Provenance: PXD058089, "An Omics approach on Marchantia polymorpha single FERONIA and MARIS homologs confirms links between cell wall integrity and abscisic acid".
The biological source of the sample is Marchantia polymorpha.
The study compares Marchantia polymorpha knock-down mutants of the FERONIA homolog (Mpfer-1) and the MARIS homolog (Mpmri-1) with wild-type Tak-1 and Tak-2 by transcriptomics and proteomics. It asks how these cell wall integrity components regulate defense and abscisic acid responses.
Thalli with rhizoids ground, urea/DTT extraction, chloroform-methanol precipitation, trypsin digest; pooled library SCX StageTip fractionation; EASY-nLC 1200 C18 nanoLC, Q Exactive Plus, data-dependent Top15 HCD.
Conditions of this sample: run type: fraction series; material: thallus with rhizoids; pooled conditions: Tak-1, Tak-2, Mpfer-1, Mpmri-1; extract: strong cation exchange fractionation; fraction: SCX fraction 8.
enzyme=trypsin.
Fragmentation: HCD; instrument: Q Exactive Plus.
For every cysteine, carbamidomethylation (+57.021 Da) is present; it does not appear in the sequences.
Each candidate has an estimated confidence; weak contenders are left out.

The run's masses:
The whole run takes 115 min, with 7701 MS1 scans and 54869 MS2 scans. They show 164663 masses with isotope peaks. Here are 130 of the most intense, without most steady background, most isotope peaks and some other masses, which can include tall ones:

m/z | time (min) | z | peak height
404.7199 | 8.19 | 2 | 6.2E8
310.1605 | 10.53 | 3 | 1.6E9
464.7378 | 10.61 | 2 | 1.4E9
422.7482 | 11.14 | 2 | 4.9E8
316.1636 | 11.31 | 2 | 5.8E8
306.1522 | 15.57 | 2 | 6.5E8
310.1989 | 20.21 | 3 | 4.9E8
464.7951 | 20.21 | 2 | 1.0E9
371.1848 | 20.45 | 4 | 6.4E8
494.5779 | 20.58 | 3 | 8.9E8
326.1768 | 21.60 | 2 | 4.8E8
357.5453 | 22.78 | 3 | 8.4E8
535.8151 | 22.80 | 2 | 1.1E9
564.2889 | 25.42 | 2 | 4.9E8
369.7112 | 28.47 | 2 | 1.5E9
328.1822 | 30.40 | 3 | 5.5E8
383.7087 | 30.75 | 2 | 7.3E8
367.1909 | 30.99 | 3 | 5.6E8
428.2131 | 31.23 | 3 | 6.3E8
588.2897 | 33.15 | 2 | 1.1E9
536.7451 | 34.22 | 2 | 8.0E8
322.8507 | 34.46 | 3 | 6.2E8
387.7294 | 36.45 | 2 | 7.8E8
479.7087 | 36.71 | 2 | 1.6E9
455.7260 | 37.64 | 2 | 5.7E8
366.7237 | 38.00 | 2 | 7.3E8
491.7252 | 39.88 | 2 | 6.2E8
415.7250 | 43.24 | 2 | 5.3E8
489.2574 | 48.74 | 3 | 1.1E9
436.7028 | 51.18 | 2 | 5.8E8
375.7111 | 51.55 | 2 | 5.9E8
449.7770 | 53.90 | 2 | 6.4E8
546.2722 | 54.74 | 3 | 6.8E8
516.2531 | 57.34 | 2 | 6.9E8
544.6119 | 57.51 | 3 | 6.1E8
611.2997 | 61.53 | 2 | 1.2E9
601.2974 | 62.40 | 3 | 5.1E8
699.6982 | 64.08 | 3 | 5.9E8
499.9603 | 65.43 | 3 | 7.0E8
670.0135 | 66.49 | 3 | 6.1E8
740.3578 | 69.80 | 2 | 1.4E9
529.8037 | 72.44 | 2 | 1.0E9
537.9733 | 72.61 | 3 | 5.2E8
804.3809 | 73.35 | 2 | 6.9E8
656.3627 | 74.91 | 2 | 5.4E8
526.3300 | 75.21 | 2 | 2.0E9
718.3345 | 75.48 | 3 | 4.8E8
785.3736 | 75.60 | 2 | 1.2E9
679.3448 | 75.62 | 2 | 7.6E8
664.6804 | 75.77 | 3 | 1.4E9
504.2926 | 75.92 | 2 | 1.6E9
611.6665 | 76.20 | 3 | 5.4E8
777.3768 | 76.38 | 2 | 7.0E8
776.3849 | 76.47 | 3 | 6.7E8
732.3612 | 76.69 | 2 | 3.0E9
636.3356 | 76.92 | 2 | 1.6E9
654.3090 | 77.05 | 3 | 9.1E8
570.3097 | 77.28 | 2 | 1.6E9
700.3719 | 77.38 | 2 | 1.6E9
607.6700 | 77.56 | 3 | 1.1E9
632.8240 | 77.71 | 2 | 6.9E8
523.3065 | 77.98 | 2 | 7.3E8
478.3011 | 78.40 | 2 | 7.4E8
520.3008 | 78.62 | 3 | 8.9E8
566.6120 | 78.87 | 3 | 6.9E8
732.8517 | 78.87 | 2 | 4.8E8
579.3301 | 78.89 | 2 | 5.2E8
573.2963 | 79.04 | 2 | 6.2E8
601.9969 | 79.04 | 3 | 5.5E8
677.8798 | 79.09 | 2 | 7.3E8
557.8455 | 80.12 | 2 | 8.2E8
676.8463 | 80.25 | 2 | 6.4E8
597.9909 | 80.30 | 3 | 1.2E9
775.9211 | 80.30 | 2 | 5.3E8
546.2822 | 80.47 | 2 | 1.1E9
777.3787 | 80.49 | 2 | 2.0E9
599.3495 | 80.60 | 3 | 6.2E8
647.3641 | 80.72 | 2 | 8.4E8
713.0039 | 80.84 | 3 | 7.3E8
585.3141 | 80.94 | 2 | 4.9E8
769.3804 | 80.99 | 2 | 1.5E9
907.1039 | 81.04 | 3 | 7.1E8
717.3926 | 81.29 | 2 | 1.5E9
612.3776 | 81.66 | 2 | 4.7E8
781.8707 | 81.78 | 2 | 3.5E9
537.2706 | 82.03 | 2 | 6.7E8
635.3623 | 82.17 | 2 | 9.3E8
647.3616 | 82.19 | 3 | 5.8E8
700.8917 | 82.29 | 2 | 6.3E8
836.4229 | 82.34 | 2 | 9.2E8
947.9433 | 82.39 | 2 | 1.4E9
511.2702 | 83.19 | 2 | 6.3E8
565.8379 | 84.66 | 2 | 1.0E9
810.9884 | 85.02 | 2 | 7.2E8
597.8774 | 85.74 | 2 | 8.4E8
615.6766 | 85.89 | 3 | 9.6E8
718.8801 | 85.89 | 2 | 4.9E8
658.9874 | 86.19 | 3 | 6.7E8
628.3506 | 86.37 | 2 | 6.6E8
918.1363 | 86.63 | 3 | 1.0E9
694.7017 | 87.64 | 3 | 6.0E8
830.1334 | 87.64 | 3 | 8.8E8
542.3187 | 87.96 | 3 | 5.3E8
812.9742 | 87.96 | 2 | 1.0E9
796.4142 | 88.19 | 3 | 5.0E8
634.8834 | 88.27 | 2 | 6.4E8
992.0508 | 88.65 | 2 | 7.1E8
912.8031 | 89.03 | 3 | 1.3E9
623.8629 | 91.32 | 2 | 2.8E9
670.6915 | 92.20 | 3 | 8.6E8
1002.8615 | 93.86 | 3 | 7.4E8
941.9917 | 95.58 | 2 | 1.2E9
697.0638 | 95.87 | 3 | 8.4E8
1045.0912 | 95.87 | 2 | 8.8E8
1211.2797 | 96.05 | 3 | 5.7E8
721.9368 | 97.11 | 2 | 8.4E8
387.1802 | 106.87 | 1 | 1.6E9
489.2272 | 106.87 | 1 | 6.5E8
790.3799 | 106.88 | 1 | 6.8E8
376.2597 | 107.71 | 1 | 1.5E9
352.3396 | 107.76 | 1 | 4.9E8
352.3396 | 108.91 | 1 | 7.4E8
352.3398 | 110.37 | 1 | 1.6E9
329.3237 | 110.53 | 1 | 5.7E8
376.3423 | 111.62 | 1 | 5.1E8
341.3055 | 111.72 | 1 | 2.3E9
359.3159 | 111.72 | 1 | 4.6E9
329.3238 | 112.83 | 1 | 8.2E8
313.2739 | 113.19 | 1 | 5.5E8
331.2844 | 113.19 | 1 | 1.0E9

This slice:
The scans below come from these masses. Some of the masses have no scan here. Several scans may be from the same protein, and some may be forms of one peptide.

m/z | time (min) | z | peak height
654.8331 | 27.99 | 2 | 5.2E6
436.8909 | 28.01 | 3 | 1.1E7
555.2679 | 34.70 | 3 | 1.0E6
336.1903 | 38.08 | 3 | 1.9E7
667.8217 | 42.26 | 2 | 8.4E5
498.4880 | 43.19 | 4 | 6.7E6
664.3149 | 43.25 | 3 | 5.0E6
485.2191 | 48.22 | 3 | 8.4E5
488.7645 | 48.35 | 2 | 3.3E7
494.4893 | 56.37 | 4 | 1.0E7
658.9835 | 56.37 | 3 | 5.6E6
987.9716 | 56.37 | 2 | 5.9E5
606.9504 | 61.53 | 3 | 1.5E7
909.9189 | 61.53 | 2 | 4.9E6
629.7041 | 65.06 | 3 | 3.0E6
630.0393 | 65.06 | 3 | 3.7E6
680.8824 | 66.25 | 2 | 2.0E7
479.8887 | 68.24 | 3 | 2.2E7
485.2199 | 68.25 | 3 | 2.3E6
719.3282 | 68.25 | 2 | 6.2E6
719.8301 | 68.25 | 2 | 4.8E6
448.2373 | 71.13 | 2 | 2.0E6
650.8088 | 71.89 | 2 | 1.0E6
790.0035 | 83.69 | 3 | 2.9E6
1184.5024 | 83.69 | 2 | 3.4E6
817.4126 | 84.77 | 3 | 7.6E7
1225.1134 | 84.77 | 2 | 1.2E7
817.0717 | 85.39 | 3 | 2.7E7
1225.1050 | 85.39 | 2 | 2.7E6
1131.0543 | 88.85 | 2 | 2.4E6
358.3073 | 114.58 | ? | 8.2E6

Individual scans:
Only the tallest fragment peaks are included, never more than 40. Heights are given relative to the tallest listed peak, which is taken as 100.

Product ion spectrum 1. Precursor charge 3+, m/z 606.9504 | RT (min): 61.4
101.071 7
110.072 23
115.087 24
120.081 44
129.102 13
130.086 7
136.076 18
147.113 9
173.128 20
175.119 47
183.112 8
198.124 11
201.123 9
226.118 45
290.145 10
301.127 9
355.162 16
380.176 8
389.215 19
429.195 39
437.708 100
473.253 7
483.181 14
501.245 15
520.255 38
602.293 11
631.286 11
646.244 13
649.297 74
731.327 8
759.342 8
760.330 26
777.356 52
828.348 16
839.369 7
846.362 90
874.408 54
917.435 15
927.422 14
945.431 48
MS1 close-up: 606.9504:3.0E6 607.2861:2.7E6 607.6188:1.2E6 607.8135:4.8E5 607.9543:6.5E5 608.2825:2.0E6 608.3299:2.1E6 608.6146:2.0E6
Best hit: SLYHTEDVPQEMVDR
Est. probability: 0.99
Alternatives: none
Marked peaks: y(7)^2 = 437.708, b(7) = 846.362, y(5) = 649.297, y(7) = 874.408, y(6) = 777.356, b(8) = 945.431, y(1) = 175.119, internal PQ = 226.118, y(7)-NH3^2 = 429.195, y(4) = 520.255, y(6)-NH3 = 760.330, imm. H = 110.072, a(2) = 173.128, y(3) = 389.215, imm. Y = 136.076, internal PQE = 355.162, b(7)-H2O = 828.348, a(8) = 917.435, b(4) = 501.245, b(8)-H2O = 927.422, internal HTED = 483.181, y(5)-H2O = 631.286, b(5) = 602.293, internal PQ-CO = 198.124, y(2) = 290.145, internal YH = 301.127, b(2) = 201.123, y(6)-H2O = 759.342, y(6)-H2O^2 = 380.176, b(2)-H2O = 183.112, a(4) = 473.253, imm. Q = 101.071

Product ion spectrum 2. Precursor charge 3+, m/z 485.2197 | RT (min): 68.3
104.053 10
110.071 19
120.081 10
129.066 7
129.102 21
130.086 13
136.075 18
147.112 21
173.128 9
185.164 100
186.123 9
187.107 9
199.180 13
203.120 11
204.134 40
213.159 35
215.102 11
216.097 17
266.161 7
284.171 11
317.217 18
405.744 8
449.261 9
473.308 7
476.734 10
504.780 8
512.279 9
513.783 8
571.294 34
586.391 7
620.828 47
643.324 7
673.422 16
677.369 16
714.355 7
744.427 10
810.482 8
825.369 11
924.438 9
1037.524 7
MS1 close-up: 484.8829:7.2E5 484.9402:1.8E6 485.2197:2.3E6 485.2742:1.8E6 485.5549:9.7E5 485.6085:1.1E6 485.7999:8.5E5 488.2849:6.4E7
Best hit: TNM(+15.99)VDYAMDIHK
Est. probability: 0.98
Alternatives: none
Marked peaks: y(1) = 147.112, y(1)-H2O = 129.102, imm. H = 110.071, imm. Y = 136.075, b(2) = 216.097, y(1)-NH3 = 130.086, y(2) = 284.171, imm. M = 104.053, y(4) = 512.279, y(5) = 643.324, y(6) = 714.355, y(2)-H2O = 266.161
Another precursor seems to contribute: VLVDESHSLGVLGK (3+), giving y(2) = 204.134, b(2) = 213.159, y(3) = 317.217, y(5) = 473.308, y(6) = 586.391, y(7) = 673.422, y(8) = 810.482, b(10) = 1037.524

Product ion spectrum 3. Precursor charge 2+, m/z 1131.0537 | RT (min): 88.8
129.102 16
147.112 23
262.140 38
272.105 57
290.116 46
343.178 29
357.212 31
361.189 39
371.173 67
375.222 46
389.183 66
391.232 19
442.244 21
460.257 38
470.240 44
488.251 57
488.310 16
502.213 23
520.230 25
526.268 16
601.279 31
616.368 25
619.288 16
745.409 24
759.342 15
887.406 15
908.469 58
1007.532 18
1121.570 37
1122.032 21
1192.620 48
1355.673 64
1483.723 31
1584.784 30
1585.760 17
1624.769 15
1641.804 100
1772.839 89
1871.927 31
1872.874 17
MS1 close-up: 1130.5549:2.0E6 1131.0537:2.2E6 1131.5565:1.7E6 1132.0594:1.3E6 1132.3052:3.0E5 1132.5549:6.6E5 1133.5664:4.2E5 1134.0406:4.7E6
Best hit: MGTVVMGTQYANVYEQIIDK with an M+1 precursor
Est. probability: 0.99
Alternatives: none
Marked peaks: y(14) = 1641.804, y(15) = 1772.839, b(4)-H2O = 371.173, b(4) = 389.183, y(11) = 1355.673, y(7) = 908.469, b(5) = 488.251, b(3)-H2O = 272.105, y(10) = 1192.620, y(3) = 375.222, b(3) = 290.116, b(5)-H2O = 470.240, a(4) = 361.189, a(5) = 460.257, y(2) = 262.140, y(9) = 1121.570, y(3)-H2O = 357.212, y(12) = 1483.723, b(6)-H2O = 601.279, y(16) = 1871.927, y(13) = 1584.784, y(5) = 616.368, y(6) = 745.409, y(1) = 147.112, precursor-NH3^2 = 1122.032, y(8) = 1007.532, y(4) = 488.310, b(6) = 619.288, y(1)-H2O = 129.102, b(8)-H2O = 759.342, y(14)-NH3 = 1624.769, b(9)-H2O = 887.406

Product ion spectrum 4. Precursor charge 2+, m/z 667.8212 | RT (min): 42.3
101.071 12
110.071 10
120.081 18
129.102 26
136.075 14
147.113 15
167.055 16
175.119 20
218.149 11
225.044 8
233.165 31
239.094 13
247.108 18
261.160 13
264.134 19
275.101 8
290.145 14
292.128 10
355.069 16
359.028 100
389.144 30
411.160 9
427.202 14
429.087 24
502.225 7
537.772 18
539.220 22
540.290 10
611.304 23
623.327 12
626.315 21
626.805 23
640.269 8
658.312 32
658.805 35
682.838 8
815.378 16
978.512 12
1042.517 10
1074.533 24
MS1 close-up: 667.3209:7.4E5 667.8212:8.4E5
Best hit: QYNLQM(+15.99)LHDR with an M+1 precursor
Est. probability: 0.99
Alternatives: none
Marked peaks: precursor-NH3^2 = 658.805, precursor-H2O^2 = 658.312, b(3)-NH3 = 389.144, y(1) = 175.119, a(2) = 264.134, y(6) = 815.378, imm. Y = 136.075, y(2) = 290.145, y(3) = 427.202, y(8)-CH4SO = 978.512, y(5)-CH4SO = 623.327, a(1) = 101.071, b(2) = 292.128, y(4) = 540.290, imm. H = 110.071, y(8) = 1042.517, b(2)-NH3 = 275.101, b(4)-NH3 = 502.225

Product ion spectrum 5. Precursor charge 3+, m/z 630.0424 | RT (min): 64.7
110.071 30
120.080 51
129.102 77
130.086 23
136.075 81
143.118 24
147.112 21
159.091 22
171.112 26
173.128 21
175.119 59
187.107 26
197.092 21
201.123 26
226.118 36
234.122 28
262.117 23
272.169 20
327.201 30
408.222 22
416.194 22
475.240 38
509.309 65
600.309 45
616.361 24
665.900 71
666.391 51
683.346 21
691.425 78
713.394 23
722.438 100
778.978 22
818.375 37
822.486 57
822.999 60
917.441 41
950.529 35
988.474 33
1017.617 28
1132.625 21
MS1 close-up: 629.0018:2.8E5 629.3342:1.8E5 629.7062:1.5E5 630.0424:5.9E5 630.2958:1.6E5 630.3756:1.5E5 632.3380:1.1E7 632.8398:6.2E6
Best hit: GSVSLIVVDPTKPPPKPR with an M+1 precursor
Est. probability: 0.99
Alternatives: none
Marked peaks: y(13)^2 = 722.438, y(6) = 691.425, y(12)^2 = 665.900, y(9)^2 = 509.309, y(1) = 175.119, y(15)^2 = 822.486, b(3)-H2O = 226.118, internal PTK = 327.201, y(9) = 1017.617, y(11)^2 = 616.361, y(14)^2 = 778.978, y(10) = 1132.625, y(2) = 272.169

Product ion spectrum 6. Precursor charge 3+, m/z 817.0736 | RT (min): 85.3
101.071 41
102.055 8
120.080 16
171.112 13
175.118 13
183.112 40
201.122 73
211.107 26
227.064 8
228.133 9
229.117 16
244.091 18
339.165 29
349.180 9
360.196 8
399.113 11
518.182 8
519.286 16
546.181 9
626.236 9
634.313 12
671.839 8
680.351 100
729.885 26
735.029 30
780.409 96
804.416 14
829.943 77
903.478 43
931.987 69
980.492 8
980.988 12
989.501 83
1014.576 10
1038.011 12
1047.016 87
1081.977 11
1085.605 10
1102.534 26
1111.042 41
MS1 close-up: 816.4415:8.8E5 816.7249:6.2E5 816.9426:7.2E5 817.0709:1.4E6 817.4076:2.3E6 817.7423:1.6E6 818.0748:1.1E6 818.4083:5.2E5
Best hit: EVQDN(+0.98)GFVTVPLRDEFLENAR
Est. probability: 0.99
Alternatives: none
Marked peaks: y(11)^2 = 680.351, y(13)^2 = 780.409, y(18)^2 = 1047.016, y(17)^2 = 989.501, y(14)^2 = 829.943, a(2) = 201.122, y(16)^2 = 931.987, y(15)^2 = 903.478, imm. Q = 101.071, y(19)^2 = 1111.042, b(3)-H2O = 339.165, b(2)-H2O = 211.107, y(12)^2 = 729.885, b(19)^2 = 1102.534, internal QD = 244.091, b(2) = 229.117, imm. F = 120.080, y(1) = 175.118, y(18)-H2O^2 = 1038.011, b(17)^2 = 980.988, internal VQ = 228.133, b(6)-H2O = 626.236, y(3) = 360.196, y(11)-NH3^2 = 671.839, a(1) = 102.055, y(17)-H2O^2 = 980.492

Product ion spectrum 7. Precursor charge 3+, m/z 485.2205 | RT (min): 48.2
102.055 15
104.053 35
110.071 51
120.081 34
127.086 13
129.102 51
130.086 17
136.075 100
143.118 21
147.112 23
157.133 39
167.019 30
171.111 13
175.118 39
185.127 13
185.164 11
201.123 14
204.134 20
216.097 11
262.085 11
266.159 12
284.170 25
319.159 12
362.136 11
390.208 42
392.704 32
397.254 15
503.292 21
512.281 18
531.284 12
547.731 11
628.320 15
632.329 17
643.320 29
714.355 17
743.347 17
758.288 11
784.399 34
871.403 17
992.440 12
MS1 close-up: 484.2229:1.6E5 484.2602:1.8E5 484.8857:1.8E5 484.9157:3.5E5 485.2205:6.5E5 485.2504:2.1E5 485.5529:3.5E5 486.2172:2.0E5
The same precursor as scan 2, but 20 min earlier. Shared peaks include that scan's b(2), y(1), y(2), y(4), y(5) and y(6).
Best hit: TNM(+15.99)VDYAMDIHK
Est. probability: 0.99
Alternatives: none
Marked peaks: imm. Y = 136.075, y(1)-H2O = 129.102, imm. H = 110.071, imm. M = 104.053, y(5) = 643.320, y(2) = 284.170, y(1) = 147.112, y(4) = 512.281, y(1)-NH3 = 130.086, y(6) = 714.355, y(3) = 397.254, y(2)-H2O = 266.159, y(8) = 992.440, b(2) = 216.097, internal M(+15.99)VD = 362.136

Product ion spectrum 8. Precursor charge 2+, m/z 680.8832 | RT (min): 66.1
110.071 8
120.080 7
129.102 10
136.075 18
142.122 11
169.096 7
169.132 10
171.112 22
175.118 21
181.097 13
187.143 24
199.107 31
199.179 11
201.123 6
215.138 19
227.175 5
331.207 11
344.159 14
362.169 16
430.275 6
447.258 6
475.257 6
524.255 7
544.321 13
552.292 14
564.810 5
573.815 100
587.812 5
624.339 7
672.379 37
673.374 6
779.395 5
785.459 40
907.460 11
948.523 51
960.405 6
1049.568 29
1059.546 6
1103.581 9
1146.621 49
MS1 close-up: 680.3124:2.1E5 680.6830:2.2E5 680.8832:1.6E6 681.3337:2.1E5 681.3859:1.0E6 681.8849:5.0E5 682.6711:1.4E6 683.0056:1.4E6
Best hit: ITPTYIQNVGVR
Est. probability: 0.99
Alternatives: none
Marked peaks: y(10)^2 = 573.815, y(8) = 948.523, y(10) = 1146.621, y(7) = 785.459, y(6) = 672.379, internal TP = 199.107, y(9) = 1049.568, a(2) = 187.143, internal TP-CO = 171.112, y(1) = 175.118, b(2) = 215.138, imm. Y = 136.075, internal PTY = 362.169, internal PTY-H2O = 344.159, internal TP-H2O = 181.097, y(5) = 544.321, y(3) = 331.207, y(11)^2 = 624.339, y(4) = 430.275, y(10)-H2O^2 = 564.810

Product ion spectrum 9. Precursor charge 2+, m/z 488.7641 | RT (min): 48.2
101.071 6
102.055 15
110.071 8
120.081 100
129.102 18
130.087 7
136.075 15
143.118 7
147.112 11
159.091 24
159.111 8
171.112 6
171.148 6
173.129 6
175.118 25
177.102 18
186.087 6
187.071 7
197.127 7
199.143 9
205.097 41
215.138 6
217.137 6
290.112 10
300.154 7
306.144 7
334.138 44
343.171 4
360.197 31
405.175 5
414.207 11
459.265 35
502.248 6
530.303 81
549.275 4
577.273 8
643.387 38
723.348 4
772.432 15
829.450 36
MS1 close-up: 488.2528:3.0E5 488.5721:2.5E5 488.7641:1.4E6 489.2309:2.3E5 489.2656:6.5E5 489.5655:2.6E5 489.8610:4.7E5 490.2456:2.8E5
Best hit: FGEIAVGQR
Est. probability: 0.99
Alternatives: none
Marked peaks: imm. F = 120.081, y(5) = 530.303, b(3) = 334.138, b(2) = 205.097, y(6) = 643.387, y(8) = 829.450, y(4) = 459.265, y(3) = 360.197, y(1) = 175.118, a(2) = 177.102, y(7) = 772.432, imm. E = 102.055, internal GEI = 300.154, internal GE = 187.071, internal AV-CO = 143.118, a(3) = 306.144, imm. Q = 101.071, internal GQ = 186.087, internal AV = 171.112, y(3)-NH3 = 343.171

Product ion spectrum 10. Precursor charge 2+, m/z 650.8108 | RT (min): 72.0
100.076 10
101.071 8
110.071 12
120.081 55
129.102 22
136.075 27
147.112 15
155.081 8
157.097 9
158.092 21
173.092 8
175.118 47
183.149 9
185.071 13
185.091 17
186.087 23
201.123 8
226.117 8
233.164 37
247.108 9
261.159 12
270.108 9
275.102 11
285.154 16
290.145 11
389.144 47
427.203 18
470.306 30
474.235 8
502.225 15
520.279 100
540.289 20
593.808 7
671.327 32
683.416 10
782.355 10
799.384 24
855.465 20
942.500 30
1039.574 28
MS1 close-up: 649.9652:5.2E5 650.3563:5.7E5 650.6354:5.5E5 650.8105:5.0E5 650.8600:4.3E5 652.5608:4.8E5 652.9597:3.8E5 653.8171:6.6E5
Best hit: (-17.03)-QYNLQMLHDR
Est. probability: 0.99
Alternatives: none
Marked peaks: b(3) = 389.144, y(1) = 175.118, y(5) = 671.327, imm. Y = 136.075, y(6) = 799.384, y(1)-NH3 = 158.092, y(4) = 540.289, y(3) = 427.203, b(4) = 502.225, imm. H = 110.071, y(2) = 290.145, b(2) = 275.102, y(6)-NH3 = 782.355, a(2) = 247.108, a(4) = 474.235, imm. Q = 101.071
Another precursor seems to contribute: LFPSGDNVPVVR (2+), giving b(2) = 261.159, y(4) = 470.306, y(6) = 683.416, y(8) = 855.465, y(9) = 942.500

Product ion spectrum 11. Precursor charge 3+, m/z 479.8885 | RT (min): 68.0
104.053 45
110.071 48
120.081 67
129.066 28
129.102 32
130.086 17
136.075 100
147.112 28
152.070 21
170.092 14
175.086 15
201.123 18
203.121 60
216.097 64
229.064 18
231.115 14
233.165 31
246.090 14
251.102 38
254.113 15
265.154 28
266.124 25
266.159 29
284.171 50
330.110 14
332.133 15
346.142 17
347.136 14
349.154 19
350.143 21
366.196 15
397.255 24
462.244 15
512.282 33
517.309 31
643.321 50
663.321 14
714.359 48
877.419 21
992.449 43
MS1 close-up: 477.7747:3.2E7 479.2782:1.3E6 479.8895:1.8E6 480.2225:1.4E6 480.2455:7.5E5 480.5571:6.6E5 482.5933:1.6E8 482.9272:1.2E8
Against scan 2, this peptide measures about 15.99 Da lighter. Shared peaks include scan 2's b(2), y(1), y(2), y(4), y(5) and y(6).
Best hit: TNMVDYAMDIHK
Est. probability: 0.99
Alternatives: none
Marked peaks: imm. Y = 136.075, b(2) = 216.097, internal MV-CO = 203.121, y(5) = 643.321, y(2) = 284.171, y(6) = 714.359, imm. H = 110.071, imm. M = 104.053, y(8) = 992.449, y(4) = 512.282, y(1)-H2O = 129.102, y(2)-H2O = 266.159, y(1) = 147.112, y(3) = 397.255, y(7) = 877.419, y(1)-NH3 = 130.086, internal MVD = 346.142, b(3) = 347.136, internal NM = 246.090, internal MV = 231.115, b(3)-NH3 = 330.110

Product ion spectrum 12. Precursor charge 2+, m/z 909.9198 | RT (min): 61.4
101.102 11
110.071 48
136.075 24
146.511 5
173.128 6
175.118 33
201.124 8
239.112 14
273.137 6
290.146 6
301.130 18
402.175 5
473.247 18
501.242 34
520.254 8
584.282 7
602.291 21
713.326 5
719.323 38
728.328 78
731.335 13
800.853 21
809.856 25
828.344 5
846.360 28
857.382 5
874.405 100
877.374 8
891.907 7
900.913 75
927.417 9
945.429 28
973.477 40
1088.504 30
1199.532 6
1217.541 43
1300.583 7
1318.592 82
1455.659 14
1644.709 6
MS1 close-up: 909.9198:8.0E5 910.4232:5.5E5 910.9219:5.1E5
Same neutral mass as scan 1, at another charge and at about the same time. Recurring here: that scan's b(4), b(5), b(7), b(8), y(1), y(2), y(4) and y(7).
Best hit: SLYHTEDVPQEMVDR
Est. probability: 0.99
Alternatives: none
Marked peaks: y(7) = 874.405, y(11) = 1318.592, y(12)^2 = 728.328, precursor-H2O^2 = 900.913, imm. H = 110.071, y(10) = 1217.541, y(8) = 973.477, y(12)-H2O^2 = 719.323, b(4) = 501.242, y(1) = 175.118, y(9) = 1088.504, b(7) = 846.360, b(8) = 945.429, y(13)^2 = 809.856, imm. Y = 136.075, b(5) = 602.291, y(13)-H2O^2 = 800.853, internal YH = 301.130, a(4) = 473.247, y(12) = 1455.659, internal HT = 239.112, b(6) = 731.335, b(8)-H2O = 927.417, b(2) = 201.124, y(4) = 520.254, y(11)-H2O = 1300.583, b(5)-H2O = 584.282, y(2) = 290.146, b(14) = 1644.709, y(10)-H2O = 1199.532, a(2) = 173.128, y(7)-NH3 = 857.382, b(7)-H2O = 828.344, b(6)-H2O = 713.326, internal YHT = 402.175

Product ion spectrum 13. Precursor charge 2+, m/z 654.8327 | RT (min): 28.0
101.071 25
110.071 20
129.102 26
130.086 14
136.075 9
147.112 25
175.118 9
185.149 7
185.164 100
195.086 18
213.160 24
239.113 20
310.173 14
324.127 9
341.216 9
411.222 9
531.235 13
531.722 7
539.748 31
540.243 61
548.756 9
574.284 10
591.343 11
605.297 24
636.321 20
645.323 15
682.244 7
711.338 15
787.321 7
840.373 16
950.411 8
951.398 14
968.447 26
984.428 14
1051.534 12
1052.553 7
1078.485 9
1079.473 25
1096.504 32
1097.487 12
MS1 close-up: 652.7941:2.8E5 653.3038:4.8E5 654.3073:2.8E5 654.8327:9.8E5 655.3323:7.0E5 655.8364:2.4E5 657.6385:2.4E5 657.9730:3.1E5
Best hit: VIQQEHYTYK
Est. probability: 0.99
Alternatives: none
Marked peaks: a(2) = 185.164, y(8)-NH3^2 = 540.243, y(8) = 1096.504, y(8)-H2O^2 = 539.748, y(1)-H2O = 129.102, y(7) = 968.447, imm. Q = 101.071, y(1) = 147.112, y(8)-NH3 = 1079.473, b(2) = 213.160, y(9)^2 = 605.297, imm. H = 110.071, y(6) = 840.373, y(5) = 711.338, y(2) = 310.173, y(1)-NH3 = 130.086, y(4) = 574.284, y(8)^2 = 548.756, imm. Y = 136.075, y(3) = 411.222, y(8)-H2O = 1078.485, b(3) = 341.216

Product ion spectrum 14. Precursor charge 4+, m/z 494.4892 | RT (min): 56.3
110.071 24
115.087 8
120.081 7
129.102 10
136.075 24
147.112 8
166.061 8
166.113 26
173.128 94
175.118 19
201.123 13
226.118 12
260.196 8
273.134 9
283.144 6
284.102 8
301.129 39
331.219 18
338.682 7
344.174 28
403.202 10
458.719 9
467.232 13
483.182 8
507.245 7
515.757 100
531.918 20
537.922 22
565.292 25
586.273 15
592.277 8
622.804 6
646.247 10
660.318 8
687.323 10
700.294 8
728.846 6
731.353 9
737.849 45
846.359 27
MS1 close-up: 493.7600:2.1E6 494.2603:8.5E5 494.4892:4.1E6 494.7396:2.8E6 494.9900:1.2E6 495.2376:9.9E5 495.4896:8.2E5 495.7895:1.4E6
Relative to scan 1, this peptide measures about 156.10 Da heavier. The peaks in common include scan 1's b(2), b(7) and y(1). Shifted by that mass, divided by the ion's charge: that scan's y(7)^2 to 515.757 (y(8)^2 here).
Best hit: SLYHTEDVPQEMVDRR
Est. probability: 0.99
Alternatives: none
Marked peaks: y(8)^2 = 515.757, a(2) = 173.128, y(12)^2 = 737.849, internal YH = 301.129, y(8)^3 = 344.174, b(7) = 846.359, y(2)^2 = 166.113, y(9)^2 = 565.292, imm. Y = 136.075, imm. H = 110.071, y(13)^3 = 537.922, y(1) = 175.118, y(2) = 331.219, y(7)^2 = 467.232, b(2) = 201.123, internal PQ = 226.118, y(6)^2 = 403.202, y(11)^2 = 687.323, y(7)-NH3^2 = 458.719, internal YH-CO = 273.134, y(14)^3 = 592.277, internal HTED = 483.182, internal PQEMVD = 700.294, y(8)-NH3^2 = 507.245, y(5)^2 = 338.682, y(10)^2 = 622.804, y(12)-H2O^2 = 728.846

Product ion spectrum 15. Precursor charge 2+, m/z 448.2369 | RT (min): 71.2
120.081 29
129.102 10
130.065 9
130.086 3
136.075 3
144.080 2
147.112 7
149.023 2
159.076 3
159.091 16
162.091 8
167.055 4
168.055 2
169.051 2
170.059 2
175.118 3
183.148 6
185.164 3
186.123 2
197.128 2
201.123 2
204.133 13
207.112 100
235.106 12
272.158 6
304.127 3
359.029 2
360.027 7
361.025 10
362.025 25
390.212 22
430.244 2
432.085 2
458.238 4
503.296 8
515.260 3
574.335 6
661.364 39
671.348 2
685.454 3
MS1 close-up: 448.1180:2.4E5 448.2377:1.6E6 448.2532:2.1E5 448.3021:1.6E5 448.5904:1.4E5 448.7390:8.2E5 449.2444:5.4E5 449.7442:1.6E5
Best hit: SFSALWGK
Est. probability: 0.99
Alternatives: none
Marked peaks: a(2) = 207.112, y(6) = 661.364, imm. F = 120.081, y(3) = 390.212, imm. W = 159.091, y(2) = 204.133, b(2) = 235.106, y(1)-H2O = 129.102, y(4) = 503.296, y(1) = 147.112, y(5) = 574.335, internal SAL = 272.158, internal SALW = 458.238, y(1)-NH3 = 130.086, b(3)-H2O = 304.127, internal SA = 159.076, y(2)-H2O = 186.123

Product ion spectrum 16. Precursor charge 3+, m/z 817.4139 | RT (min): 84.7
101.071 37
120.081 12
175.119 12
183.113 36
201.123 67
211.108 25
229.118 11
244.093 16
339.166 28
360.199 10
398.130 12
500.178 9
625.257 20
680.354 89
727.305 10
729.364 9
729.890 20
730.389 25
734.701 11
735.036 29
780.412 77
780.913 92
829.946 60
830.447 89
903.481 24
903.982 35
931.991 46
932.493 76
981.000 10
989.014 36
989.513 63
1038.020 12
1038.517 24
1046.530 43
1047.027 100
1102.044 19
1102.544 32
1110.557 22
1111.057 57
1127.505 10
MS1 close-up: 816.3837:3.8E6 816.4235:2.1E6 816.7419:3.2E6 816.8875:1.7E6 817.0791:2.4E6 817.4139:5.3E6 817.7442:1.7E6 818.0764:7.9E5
Best hit: EVQDNGFVTVPLRDEFLENAR with an M+2 precursor
Est. probability: 0.99
Alternatives: none
Marked peaks: y(18)^2 iso1 = 1047.027, y(13)^2 iso1 = 780.913, y(11)^2 = 680.354, y(14)^2 iso1 = 830.447, y(13)^2 = 780.412, y(16)^2 iso1 = 932.493, a(2) = 201.123, y(17)^2 iso1 = 989.513, y(14)^2 = 829.946, y(19)^2 iso1 = 1111.057, y(16)^2 = 931.991, y(18)^2 = 1046.530, imm. Q = 101.071, y(17)^2 = 989.014, y(15)^2 iso1 = 903.982, b(19)^2 iso1 = 1102.544, b(3)-H2O = 339.166, b(2)-H2O = 211.108, y(12)^2 iso1 = 730.389, y(18)-NH3^2 iso1 = 1038.517, y(15)^2 = 903.481, y(19)^2 = 1110.557, b(6)-H2O = 625.257, y(12)^2 = 729.890, b(19)^2 = 1102.044, internal QD = 244.093, y(18)-NH3^2 = 1038.020, y(1) = 175.119, imm. F = 120.081, b(2) = 229.118, y(3) = 360.199

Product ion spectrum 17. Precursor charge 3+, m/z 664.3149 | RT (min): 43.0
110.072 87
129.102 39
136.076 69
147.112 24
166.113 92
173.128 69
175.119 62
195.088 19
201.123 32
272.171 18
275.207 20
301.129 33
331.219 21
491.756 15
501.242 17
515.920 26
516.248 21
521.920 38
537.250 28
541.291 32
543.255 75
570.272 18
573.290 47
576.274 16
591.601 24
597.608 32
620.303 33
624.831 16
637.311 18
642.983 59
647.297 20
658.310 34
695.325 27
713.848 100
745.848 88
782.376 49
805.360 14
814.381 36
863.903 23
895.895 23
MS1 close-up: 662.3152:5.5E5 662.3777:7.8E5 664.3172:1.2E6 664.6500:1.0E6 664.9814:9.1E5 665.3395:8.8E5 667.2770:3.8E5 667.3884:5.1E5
Against scan 14, the neutral mass is about 16.00 Da heavier. The peaks in common include that scan's b(2), y(1), y(2) and y(2)^2. Shifted by that mass, divided by the ion's charge: that scan's y(9)^2 to 573.290, y(11)^2 to 695.325, y(12)^2 to 745.848, y(13)^3 to 543.255, y(14)^3 to 597.608.
Best hit: SLYHTEDVPQEM(+15.99)VDRR
Est. probability: 0.90
Alternatives: none
Marked peaks: y(12)-CH4SO^2 = 713.848, y(2)^2 = 166.113, y(12)^2 = 745.848, imm. H = 110.072, y(13)^3 = 543.255, imm. Y = 136.076, a(2) = 173.128, y(1) = 175.119, precursor-CH4SO^3 = 642.983, y(13)-CH4SO^2 = 782.376, y(9)^2 = 573.290, y(13)^2 = 814.381, precursor-H2O^3 = 658.310, internal YH = 301.129, b(2) = 201.123, y(14)^3 = 597.608, y(9)-CH4SO^2 = 541.291, y(11)^2 = 695.325, y(2) = 331.219, b(4) = 501.242

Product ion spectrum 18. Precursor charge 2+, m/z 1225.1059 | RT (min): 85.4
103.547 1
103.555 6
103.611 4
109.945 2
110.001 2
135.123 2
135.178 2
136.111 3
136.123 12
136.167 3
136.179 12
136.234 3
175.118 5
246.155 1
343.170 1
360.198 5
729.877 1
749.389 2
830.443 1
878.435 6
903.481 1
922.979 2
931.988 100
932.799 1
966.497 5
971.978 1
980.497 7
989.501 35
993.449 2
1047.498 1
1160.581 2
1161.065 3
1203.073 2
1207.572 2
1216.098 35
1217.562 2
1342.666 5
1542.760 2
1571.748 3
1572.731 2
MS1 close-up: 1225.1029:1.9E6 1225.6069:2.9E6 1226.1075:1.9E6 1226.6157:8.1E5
Best hit: EVQDN(+0.98)GFVTVPLRDEFLENAR
Est. probability: 0.40
Alternatives: none
Marked peaks: y(16)^2 = 931.988, precursor-H2O^2 = 1216.098, y(17)^2 = 989.501, y(17)-H2O^2 = 980.497, y(7) = 878.435, y(11)-NH3 = 1342.666, y(3) = 360.198, y(1) = 175.118, b(14) = 1571.748, y(20)^2 = 1160.581, y(6) = 749.389, y(16)-H2O^2 = 922.979, y(8) = 993.449, y(12)^2 = 729.877, y(2) = 246.155, y(3)-NH3 = 343.170, y(15)^2 = 903.481, b(17)-H2O^2 = 971.978

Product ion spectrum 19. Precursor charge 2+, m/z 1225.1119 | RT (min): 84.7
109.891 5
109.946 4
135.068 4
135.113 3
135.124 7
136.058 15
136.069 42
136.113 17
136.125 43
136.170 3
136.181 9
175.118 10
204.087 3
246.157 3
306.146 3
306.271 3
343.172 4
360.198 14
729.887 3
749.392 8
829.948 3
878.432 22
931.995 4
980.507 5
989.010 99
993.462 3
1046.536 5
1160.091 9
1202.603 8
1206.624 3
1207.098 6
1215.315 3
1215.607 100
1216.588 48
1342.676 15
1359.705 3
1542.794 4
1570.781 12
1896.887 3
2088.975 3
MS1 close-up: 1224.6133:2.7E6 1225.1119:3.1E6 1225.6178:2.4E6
Best hit: EVQDNGFVTVPLRDEFLENAR with an M+1 precursor
Est. probability: 0.99
Alternatives: none
Marked peaks: precursor-H2O^2 = 1215.607, y(17)^2 = 989.010, y(7) = 878.432, y(11)-NH3 = 1342.676, y(3) = 360.198, b(14) = 1570.781, y(1) = 175.118, y(20)^2 = 1160.091, y(6) = 749.392, y(18)^2 = 1046.536, b(17)^2 = 980.507, y(13)-NH3 = 1542.794, y(16)^2 = 931.995, y(3)-NH3 = 343.172, y(12)^2 = 729.887, y(8) = 993.462, y(14)^2 = 829.948, y(11) = 1359.705, y(2) = 246.157

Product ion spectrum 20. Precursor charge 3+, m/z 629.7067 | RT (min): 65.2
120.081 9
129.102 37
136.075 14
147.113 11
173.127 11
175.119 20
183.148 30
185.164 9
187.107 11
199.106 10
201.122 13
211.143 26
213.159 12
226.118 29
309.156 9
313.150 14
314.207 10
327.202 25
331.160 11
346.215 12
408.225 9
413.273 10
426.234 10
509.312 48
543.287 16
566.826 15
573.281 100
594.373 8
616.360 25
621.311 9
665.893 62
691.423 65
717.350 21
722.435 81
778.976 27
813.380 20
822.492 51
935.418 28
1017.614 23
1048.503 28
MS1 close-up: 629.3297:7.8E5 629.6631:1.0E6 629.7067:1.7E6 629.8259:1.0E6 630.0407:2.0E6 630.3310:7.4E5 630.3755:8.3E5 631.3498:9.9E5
Best hit: GSVSLIVVDPTKPPPKPR
Est. probability: 0.99
Alternatives: none
Marked peaks: y(13)^2 = 722.435, y(6) = 691.423, y(12)^2 = 665.893, y(15)^2 = 822.492, y(9)^2 = 509.312, b(3)-H2O = 226.118, y(14)^2 = 778.976, internal PTK = 327.202, y(11)^2 = 616.360, y(9) = 1017.614, y(1) = 175.119, y(10)^2 = 566.826, b(4)-H2O = 313.150, internal SL = 201.122, internal IV = 213.159, y(6)^2 = 346.215, b(4) = 331.160, internal SV = 187.107, internal SL-CO = 173.127, internal SLI = 314.207, internal PT = 199.106, b(5)-H2O = 426.234, internal VSLI = 413.273, internal IV-CO = 185.164, y(5) = 594.373

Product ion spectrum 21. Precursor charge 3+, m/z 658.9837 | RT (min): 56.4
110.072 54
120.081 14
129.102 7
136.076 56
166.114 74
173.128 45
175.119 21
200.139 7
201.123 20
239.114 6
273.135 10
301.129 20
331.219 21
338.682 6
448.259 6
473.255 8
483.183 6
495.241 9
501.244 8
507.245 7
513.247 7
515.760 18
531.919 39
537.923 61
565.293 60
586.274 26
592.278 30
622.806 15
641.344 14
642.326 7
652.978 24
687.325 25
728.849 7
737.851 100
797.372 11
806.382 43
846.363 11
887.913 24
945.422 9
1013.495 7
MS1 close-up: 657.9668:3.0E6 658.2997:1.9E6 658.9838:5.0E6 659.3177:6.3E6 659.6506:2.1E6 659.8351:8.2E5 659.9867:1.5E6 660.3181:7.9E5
The same neutral mass as scan 14, at another charge and at about the same time. Shared peaks include that scan's y(5)^2, y(8)^2, y(9)^2, y(10)^2, y(11)^2, y(12)^2, y(13)^3 and y(14)^3.
Best hit: SLYHTEDVPQEMVDRR
Est. probability: 0.99
Alternatives: none
Marked peaks: y(12)^2 = 737.851, y(2)^2 = 166.114, y(13)^3 = 537.923, y(9)^2 = 565.293, imm. Y = 136.076, imm. H = 110.072, a(2) = 173.128, y(13)^2 = 806.382, y(14)^3 = 592.278, y(11)^2 = 687.325, y(14)^2 = 887.913, precursor-H2O^3 = 652.978, y(1) = 175.119, y(2) = 331.219, internal YH = 301.129, b(2) = 201.123, y(8)^2 = 515.760, y(10)^2 = 622.806, b(7) = 846.363, y(13)-H2O^2 = 797.372, internal YH-CO = 273.135, b(8) = 945.422, b(4) = 501.244, y(8)-NH3^2 = 507.245, y(12)-H2O^2 = 728.849, internal HTED = 483.183, y(5)^2 = 338.682, internal HT = 239.114

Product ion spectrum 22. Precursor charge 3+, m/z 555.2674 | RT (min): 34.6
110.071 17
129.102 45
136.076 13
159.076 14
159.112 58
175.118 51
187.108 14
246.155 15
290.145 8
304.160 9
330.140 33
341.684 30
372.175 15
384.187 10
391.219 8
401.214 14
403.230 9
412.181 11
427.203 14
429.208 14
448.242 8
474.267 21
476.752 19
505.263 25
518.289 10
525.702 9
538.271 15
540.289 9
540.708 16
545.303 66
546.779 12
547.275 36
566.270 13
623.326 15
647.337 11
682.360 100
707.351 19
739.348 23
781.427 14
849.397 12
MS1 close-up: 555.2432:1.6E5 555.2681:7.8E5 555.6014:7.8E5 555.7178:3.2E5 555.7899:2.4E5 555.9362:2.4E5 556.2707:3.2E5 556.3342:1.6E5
Against scan 10, this peptide measures about 363.17 Da heavier. Shared peaks include scan 10's y(1), y(2), y(3) and y(4).
Best hit: SDKQYNLQM(+15.99)LHDR
Est. probability: 0.85
Alternatives: none
Marked peaks: y(1) = 175.118, imm. H = 110.071, y(5)-CH4SO = 623.326, y(3) = 427.203, imm. Y = 136.076, y(4) = 540.289, y(2) = 290.145

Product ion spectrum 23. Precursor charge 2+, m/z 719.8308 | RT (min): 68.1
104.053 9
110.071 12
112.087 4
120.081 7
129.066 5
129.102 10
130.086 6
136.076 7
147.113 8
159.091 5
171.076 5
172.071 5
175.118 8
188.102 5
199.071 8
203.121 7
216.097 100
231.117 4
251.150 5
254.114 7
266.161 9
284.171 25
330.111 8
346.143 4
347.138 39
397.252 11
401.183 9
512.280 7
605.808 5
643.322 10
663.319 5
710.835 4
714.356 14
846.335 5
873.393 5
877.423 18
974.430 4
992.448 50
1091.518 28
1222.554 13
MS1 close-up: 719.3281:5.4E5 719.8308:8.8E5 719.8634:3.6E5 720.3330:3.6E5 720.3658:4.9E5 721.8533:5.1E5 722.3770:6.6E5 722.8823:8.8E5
Best hit: TNMVDYAMDIHK with an M+1 precursor
Est. probability: 0.99
Alternatives: none
Marked peaks: b(2) = 216.097, y(8) = 992.448, b(3) = 347.138, y(9) = 1091.518, y(2) = 284.171, y(7) = 877.423, y(6) = 714.356, y(10) = 1222.554, imm. H = 110.071, y(3) = 397.252, y(1)-H2O = 129.102, y(5) = 643.322, imm. M = 104.053, y(2)-H2O = 266.161, b(3)-NH3 = 330.111, y(1) = 147.113, b(2)-NH3 = 199.071, internal MV-CO = 203.121, imm. Y = 136.076, y(4) = 512.280, y(1)-NH3 = 130.086, a(2) = 188.102, internal IH = 251.150, internal MVD = 346.143, y(8)-H2O = 974.430, internal MV = 231.117

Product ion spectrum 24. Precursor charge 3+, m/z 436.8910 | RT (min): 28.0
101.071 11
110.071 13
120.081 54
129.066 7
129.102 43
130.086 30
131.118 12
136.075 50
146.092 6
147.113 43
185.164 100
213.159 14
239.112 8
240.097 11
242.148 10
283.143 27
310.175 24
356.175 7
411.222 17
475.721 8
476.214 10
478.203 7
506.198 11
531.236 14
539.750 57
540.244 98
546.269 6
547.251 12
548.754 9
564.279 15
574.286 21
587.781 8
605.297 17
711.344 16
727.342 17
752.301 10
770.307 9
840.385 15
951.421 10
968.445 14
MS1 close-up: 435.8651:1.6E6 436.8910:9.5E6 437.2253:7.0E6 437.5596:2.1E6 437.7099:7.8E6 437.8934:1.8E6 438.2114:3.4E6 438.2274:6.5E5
Same neutral mass as scan 13, at another charge and at about the same time. Recurring here: that scan's y(2), y(3), y(4), y(5), y(6), y(7), y(8)^2 and y(9)^2.
Best hit: VIQQEHYTYK
Est. probability: 0.99
Alternatives: none
Marked peaks: a(2) = 185.164, y(8)-NH3^2 = 540.244, y(8)-H2O^2 = 539.750, imm. Y = 136.075, y(1)-H2O = 129.102, y(1) = 147.113, y(1)-NH3 = 130.086, y(2) = 310.175, y(4) = 574.286, y(9)^2 = 605.297, y(3) = 411.222, y(5) = 711.344, y(6) = 840.385, y(7) = 968.445, b(2) = 213.159, imm. H = 110.071, imm. Q = 101.071, internal IQ = 242.148, y(7)-NH3^2 = 476.214, y(7)-NH3 = 951.421, y(8)^2 = 548.754, y(7)-H2O^2 = 475.721, y(5)^2 = 356.175

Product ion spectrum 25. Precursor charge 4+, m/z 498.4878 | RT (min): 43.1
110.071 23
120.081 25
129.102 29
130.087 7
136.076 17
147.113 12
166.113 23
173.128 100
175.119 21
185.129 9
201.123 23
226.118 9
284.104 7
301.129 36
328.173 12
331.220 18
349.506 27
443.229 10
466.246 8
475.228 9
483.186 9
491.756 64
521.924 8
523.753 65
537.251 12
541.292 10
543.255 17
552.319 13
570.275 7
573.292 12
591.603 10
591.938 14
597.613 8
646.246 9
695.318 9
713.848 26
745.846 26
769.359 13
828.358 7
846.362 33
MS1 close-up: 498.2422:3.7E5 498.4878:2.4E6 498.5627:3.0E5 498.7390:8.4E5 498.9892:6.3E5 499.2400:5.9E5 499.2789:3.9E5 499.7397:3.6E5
Same neutral mass as scan 17, in a different charge state and at about the same time. Recurring here: scan 17's y(1), y(2), y(2)^2, y(9)^2, y(11)^2, y(12)^2, y(13)^3 and y(14)^3.
Best hit: SLYHTEDVPQEM(+15.99)VDRR
Est. probability: 0.99
Alternatives: none
Marked peaks: a(2) = 173.128, y(8)^2 = 523.753, y(8)-CH4SO^2 = 491.756, internal YH = 301.129, b(7) = 846.362, y(8)^3 = 349.506, y(12)^2 = 745.846, y(12)-CH4SO^2 = 713.848, b(2) = 201.123, y(2)^2 = 166.113, imm. H = 110.071, y(1) = 175.119, y(2) = 331.220, y(13)^3 = 543.255, imm. Y = 136.076, y(9)^2 = 573.292, y(9)-CH4SO^2 = 541.292, y(7)-CH4SO^2 = 443.229, internal HTED = 483.186, internal PQ = 226.118, y(7)^2 = 475.228, y(11)^2 = 695.318, y(14)^3 = 597.613, b(7)-H2O = 828.358

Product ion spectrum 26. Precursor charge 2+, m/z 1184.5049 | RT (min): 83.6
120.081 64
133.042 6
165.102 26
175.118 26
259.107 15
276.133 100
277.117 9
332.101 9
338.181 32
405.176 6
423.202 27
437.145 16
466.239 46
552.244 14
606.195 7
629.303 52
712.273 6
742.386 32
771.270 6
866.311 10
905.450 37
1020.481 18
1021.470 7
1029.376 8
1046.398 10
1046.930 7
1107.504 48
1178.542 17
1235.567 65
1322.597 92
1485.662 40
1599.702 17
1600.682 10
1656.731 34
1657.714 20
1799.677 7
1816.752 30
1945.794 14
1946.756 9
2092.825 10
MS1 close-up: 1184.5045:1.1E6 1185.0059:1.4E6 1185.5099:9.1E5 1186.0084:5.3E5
Best hit: FQFECGNYSGASDYLYQYR
Est. probability: 0.99
Alternatives: none
Marked peaks: b(2) = 276.133, y(11) = 1322.597, y(10) = 1235.567, imm. F = 120.081, y(4) = 629.303, y(8) = 1107.504, y(3) = 466.239, y(12) = 1485.662, y(6) = 905.450, y(14) = 1656.731, y(5) = 742.386, y(2) = 338.181, y(15) = 1816.752, b(3) = 423.202, y(1) = 175.118, y(7) = 1020.481, y(9) = 1178.542, y(13) = 1599.702, internal FEC = 437.145, b(2)-NH3 = 259.107, b(4) = 552.244, y(16) = 1945.794, b(8) = 1046.398, b(7)-NH3 = 866.311, internal CGN = 332.101, internal FE = 277.117, b(8)-NH3 = 1029.376, y(17)^2 = 1046.930, b(5) = 712.273, internal QFE = 405.176, imm. C(cam) = 133.042

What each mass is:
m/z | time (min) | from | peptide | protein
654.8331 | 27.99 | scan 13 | VIQQEHYTYK | Eukaryotic translation initiation factor 3 subunit E (A0A176VI58)
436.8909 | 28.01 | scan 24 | VIQQEHYTYK | Eukaryotic translation initiation factor 3 subunit E (A0A176VI58)
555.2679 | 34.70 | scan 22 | SDKQYNLQM(+15.99)LHDR | Eukaryotic translation initiation factor 3 subunit E (A0A176VI58)
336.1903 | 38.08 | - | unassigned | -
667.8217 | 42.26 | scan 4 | QYNLQM(+15.99)LHDR with an M+1 precursor | Eukaryotic translation initiation factor 3 subunit E (A0A176VI58)
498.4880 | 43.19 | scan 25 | SLYHTEDVPQEM(+15.99)VDRR | Eukaryotic translation initiation factor 3 subunit E (A0A176VI58)
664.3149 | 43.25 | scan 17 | SLYHTEDVPQEM(+15.99)VDRR | Eukaryotic translation initiation factor 3 subunit E (A0A176VI58)
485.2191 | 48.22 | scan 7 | TNM(+15.99)VDYAMDIHK | Eukaryotic translation initiation factor 3 subunit E (A0A176VI58)
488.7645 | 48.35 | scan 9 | FGEIAVGQR | PPIase cyclophilin-type domain-containing protein (A0AAF6BSZ6)
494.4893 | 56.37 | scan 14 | SLYHTEDVPQEMVDRR | Eukaryotic translation initiation factor 3 subunit E (A0A176VI58)
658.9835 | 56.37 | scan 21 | SLYHTEDVPQEMVDRR | Eukaryotic translation initiation factor 3 subunit E (A0A176VI58)
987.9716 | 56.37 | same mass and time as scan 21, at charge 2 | SLYHTEDVPQEMVDRR | Eukaryotic translation initiation factor 3 subunit E (A0A176VI58)
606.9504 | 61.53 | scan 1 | SLYHTEDVPQEMVDR | Eukaryotic translation initiation factor 3 subunit E (A0A176VI58)
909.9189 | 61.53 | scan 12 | SLYHTEDVPQEMVDR | Eukaryotic translation initiation factor 3 subunit E (A0A176VI58)
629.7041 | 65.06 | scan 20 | GSVSLIVVDPTKPPPKPR | PPIase cyclophilin-type domain-containing protein (A0AAF6BSZ6)
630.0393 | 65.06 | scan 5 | GSVSLIVVDPTKPPPKPR with an M+1 precursor | PPIase cyclophilin-type domain-containing protein (A0AAF6BSZ6)
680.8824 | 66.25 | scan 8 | ITPTYIQNVGVR | PPIase cyclophilin-type domain-containing protein (A0AAF6BSZ6)
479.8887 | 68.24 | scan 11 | TNMVDYAMDIHK | Eukaryotic translation initiation factor 3 subunit E (A0A176VI58)
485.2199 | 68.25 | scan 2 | TNM(+15.99)VDYAMDIHK | Eukaryotic translation initiation factor 3 subunit E (A0A176VI58)
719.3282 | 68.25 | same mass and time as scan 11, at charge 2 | TNMVDYAMDIHK | Eukaryotic translation initiation factor 3 subunit E (A0A176VI58)
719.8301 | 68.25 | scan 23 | TNMVDYAMDIHK with an M+1 precursor | Eukaryotic translation initiation factor 3 subunit E (A0A176VI58)
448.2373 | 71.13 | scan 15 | SFSALWGK | Eukaryotic translation initiation factor 3 subunit E (A0A176VI58)
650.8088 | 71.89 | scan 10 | (-17.03)-QYNLQMLHDR | Eukaryotic translation initiation factor 3 subunit E (A0A176VI58)
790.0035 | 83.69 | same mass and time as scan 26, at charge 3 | FQFECGNYSGASDYLYQYR | Eukaryotic translation initiation factor 3 subunit E (A0A176VI58)
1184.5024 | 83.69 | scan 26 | FQFECGNYSGASDYLYQYR | Eukaryotic translation initiation factor 3 subunit E (A0A176VI58)
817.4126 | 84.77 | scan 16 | EVQDNGFVTVPLRDEFLENAR with an M+2 precursor | Eukaryotic translation initiation factor 3 subunit E (A0A176VI58)
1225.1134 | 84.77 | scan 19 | EVQDNGFVTVPLRDEFLENAR with an M+1 precursor | Eukaryotic translation initiation factor 3 subunit E (A0A176VI58)
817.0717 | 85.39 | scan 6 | EVQDN(+0.98)GFVTVPLRDEFLENAR | Eukaryotic translation initiation factor 3 subunit E (A0A176VI58)
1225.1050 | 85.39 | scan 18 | EVQDN(+0.98)GFVTVPLRDEFLENAR (only a guess) | Eukaryotic translation initiation factor 3 subunit E (A0A176VI58), if the peptide is right
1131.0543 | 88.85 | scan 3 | MGTVVMGTQYANVYEQIIDK with an M+1 precursor | Eukaryotic translation initiation factor 3 subunit E (A0A176VI58)
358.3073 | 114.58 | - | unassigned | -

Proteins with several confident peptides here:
- Scans 1, 2, 3, 4, 6, 7, 10, 11, 12, 13, 14, 15, 16, 17, 19, 21, 22, 23, 24, 25 and 26: 10 peptides of Eukaryotic translation initiation factor 3 subunit E (AXG93_3960s1480, A0A176VI58). These scans cover residues 48-75, 107-119, 136-154, 163-170, 274-283, 322-342 and 393-412 of its 440 residues. Scan 18 may belong here too.
- Scans 5, 8, 9 and 20: 3 peptides of PPIase cyclophilin-type domain-containing protein (Mp_6g17300, A0AAF6BSZ6). These scans cover residues 132-140, 152-163 and 205-222 of its 326 residues.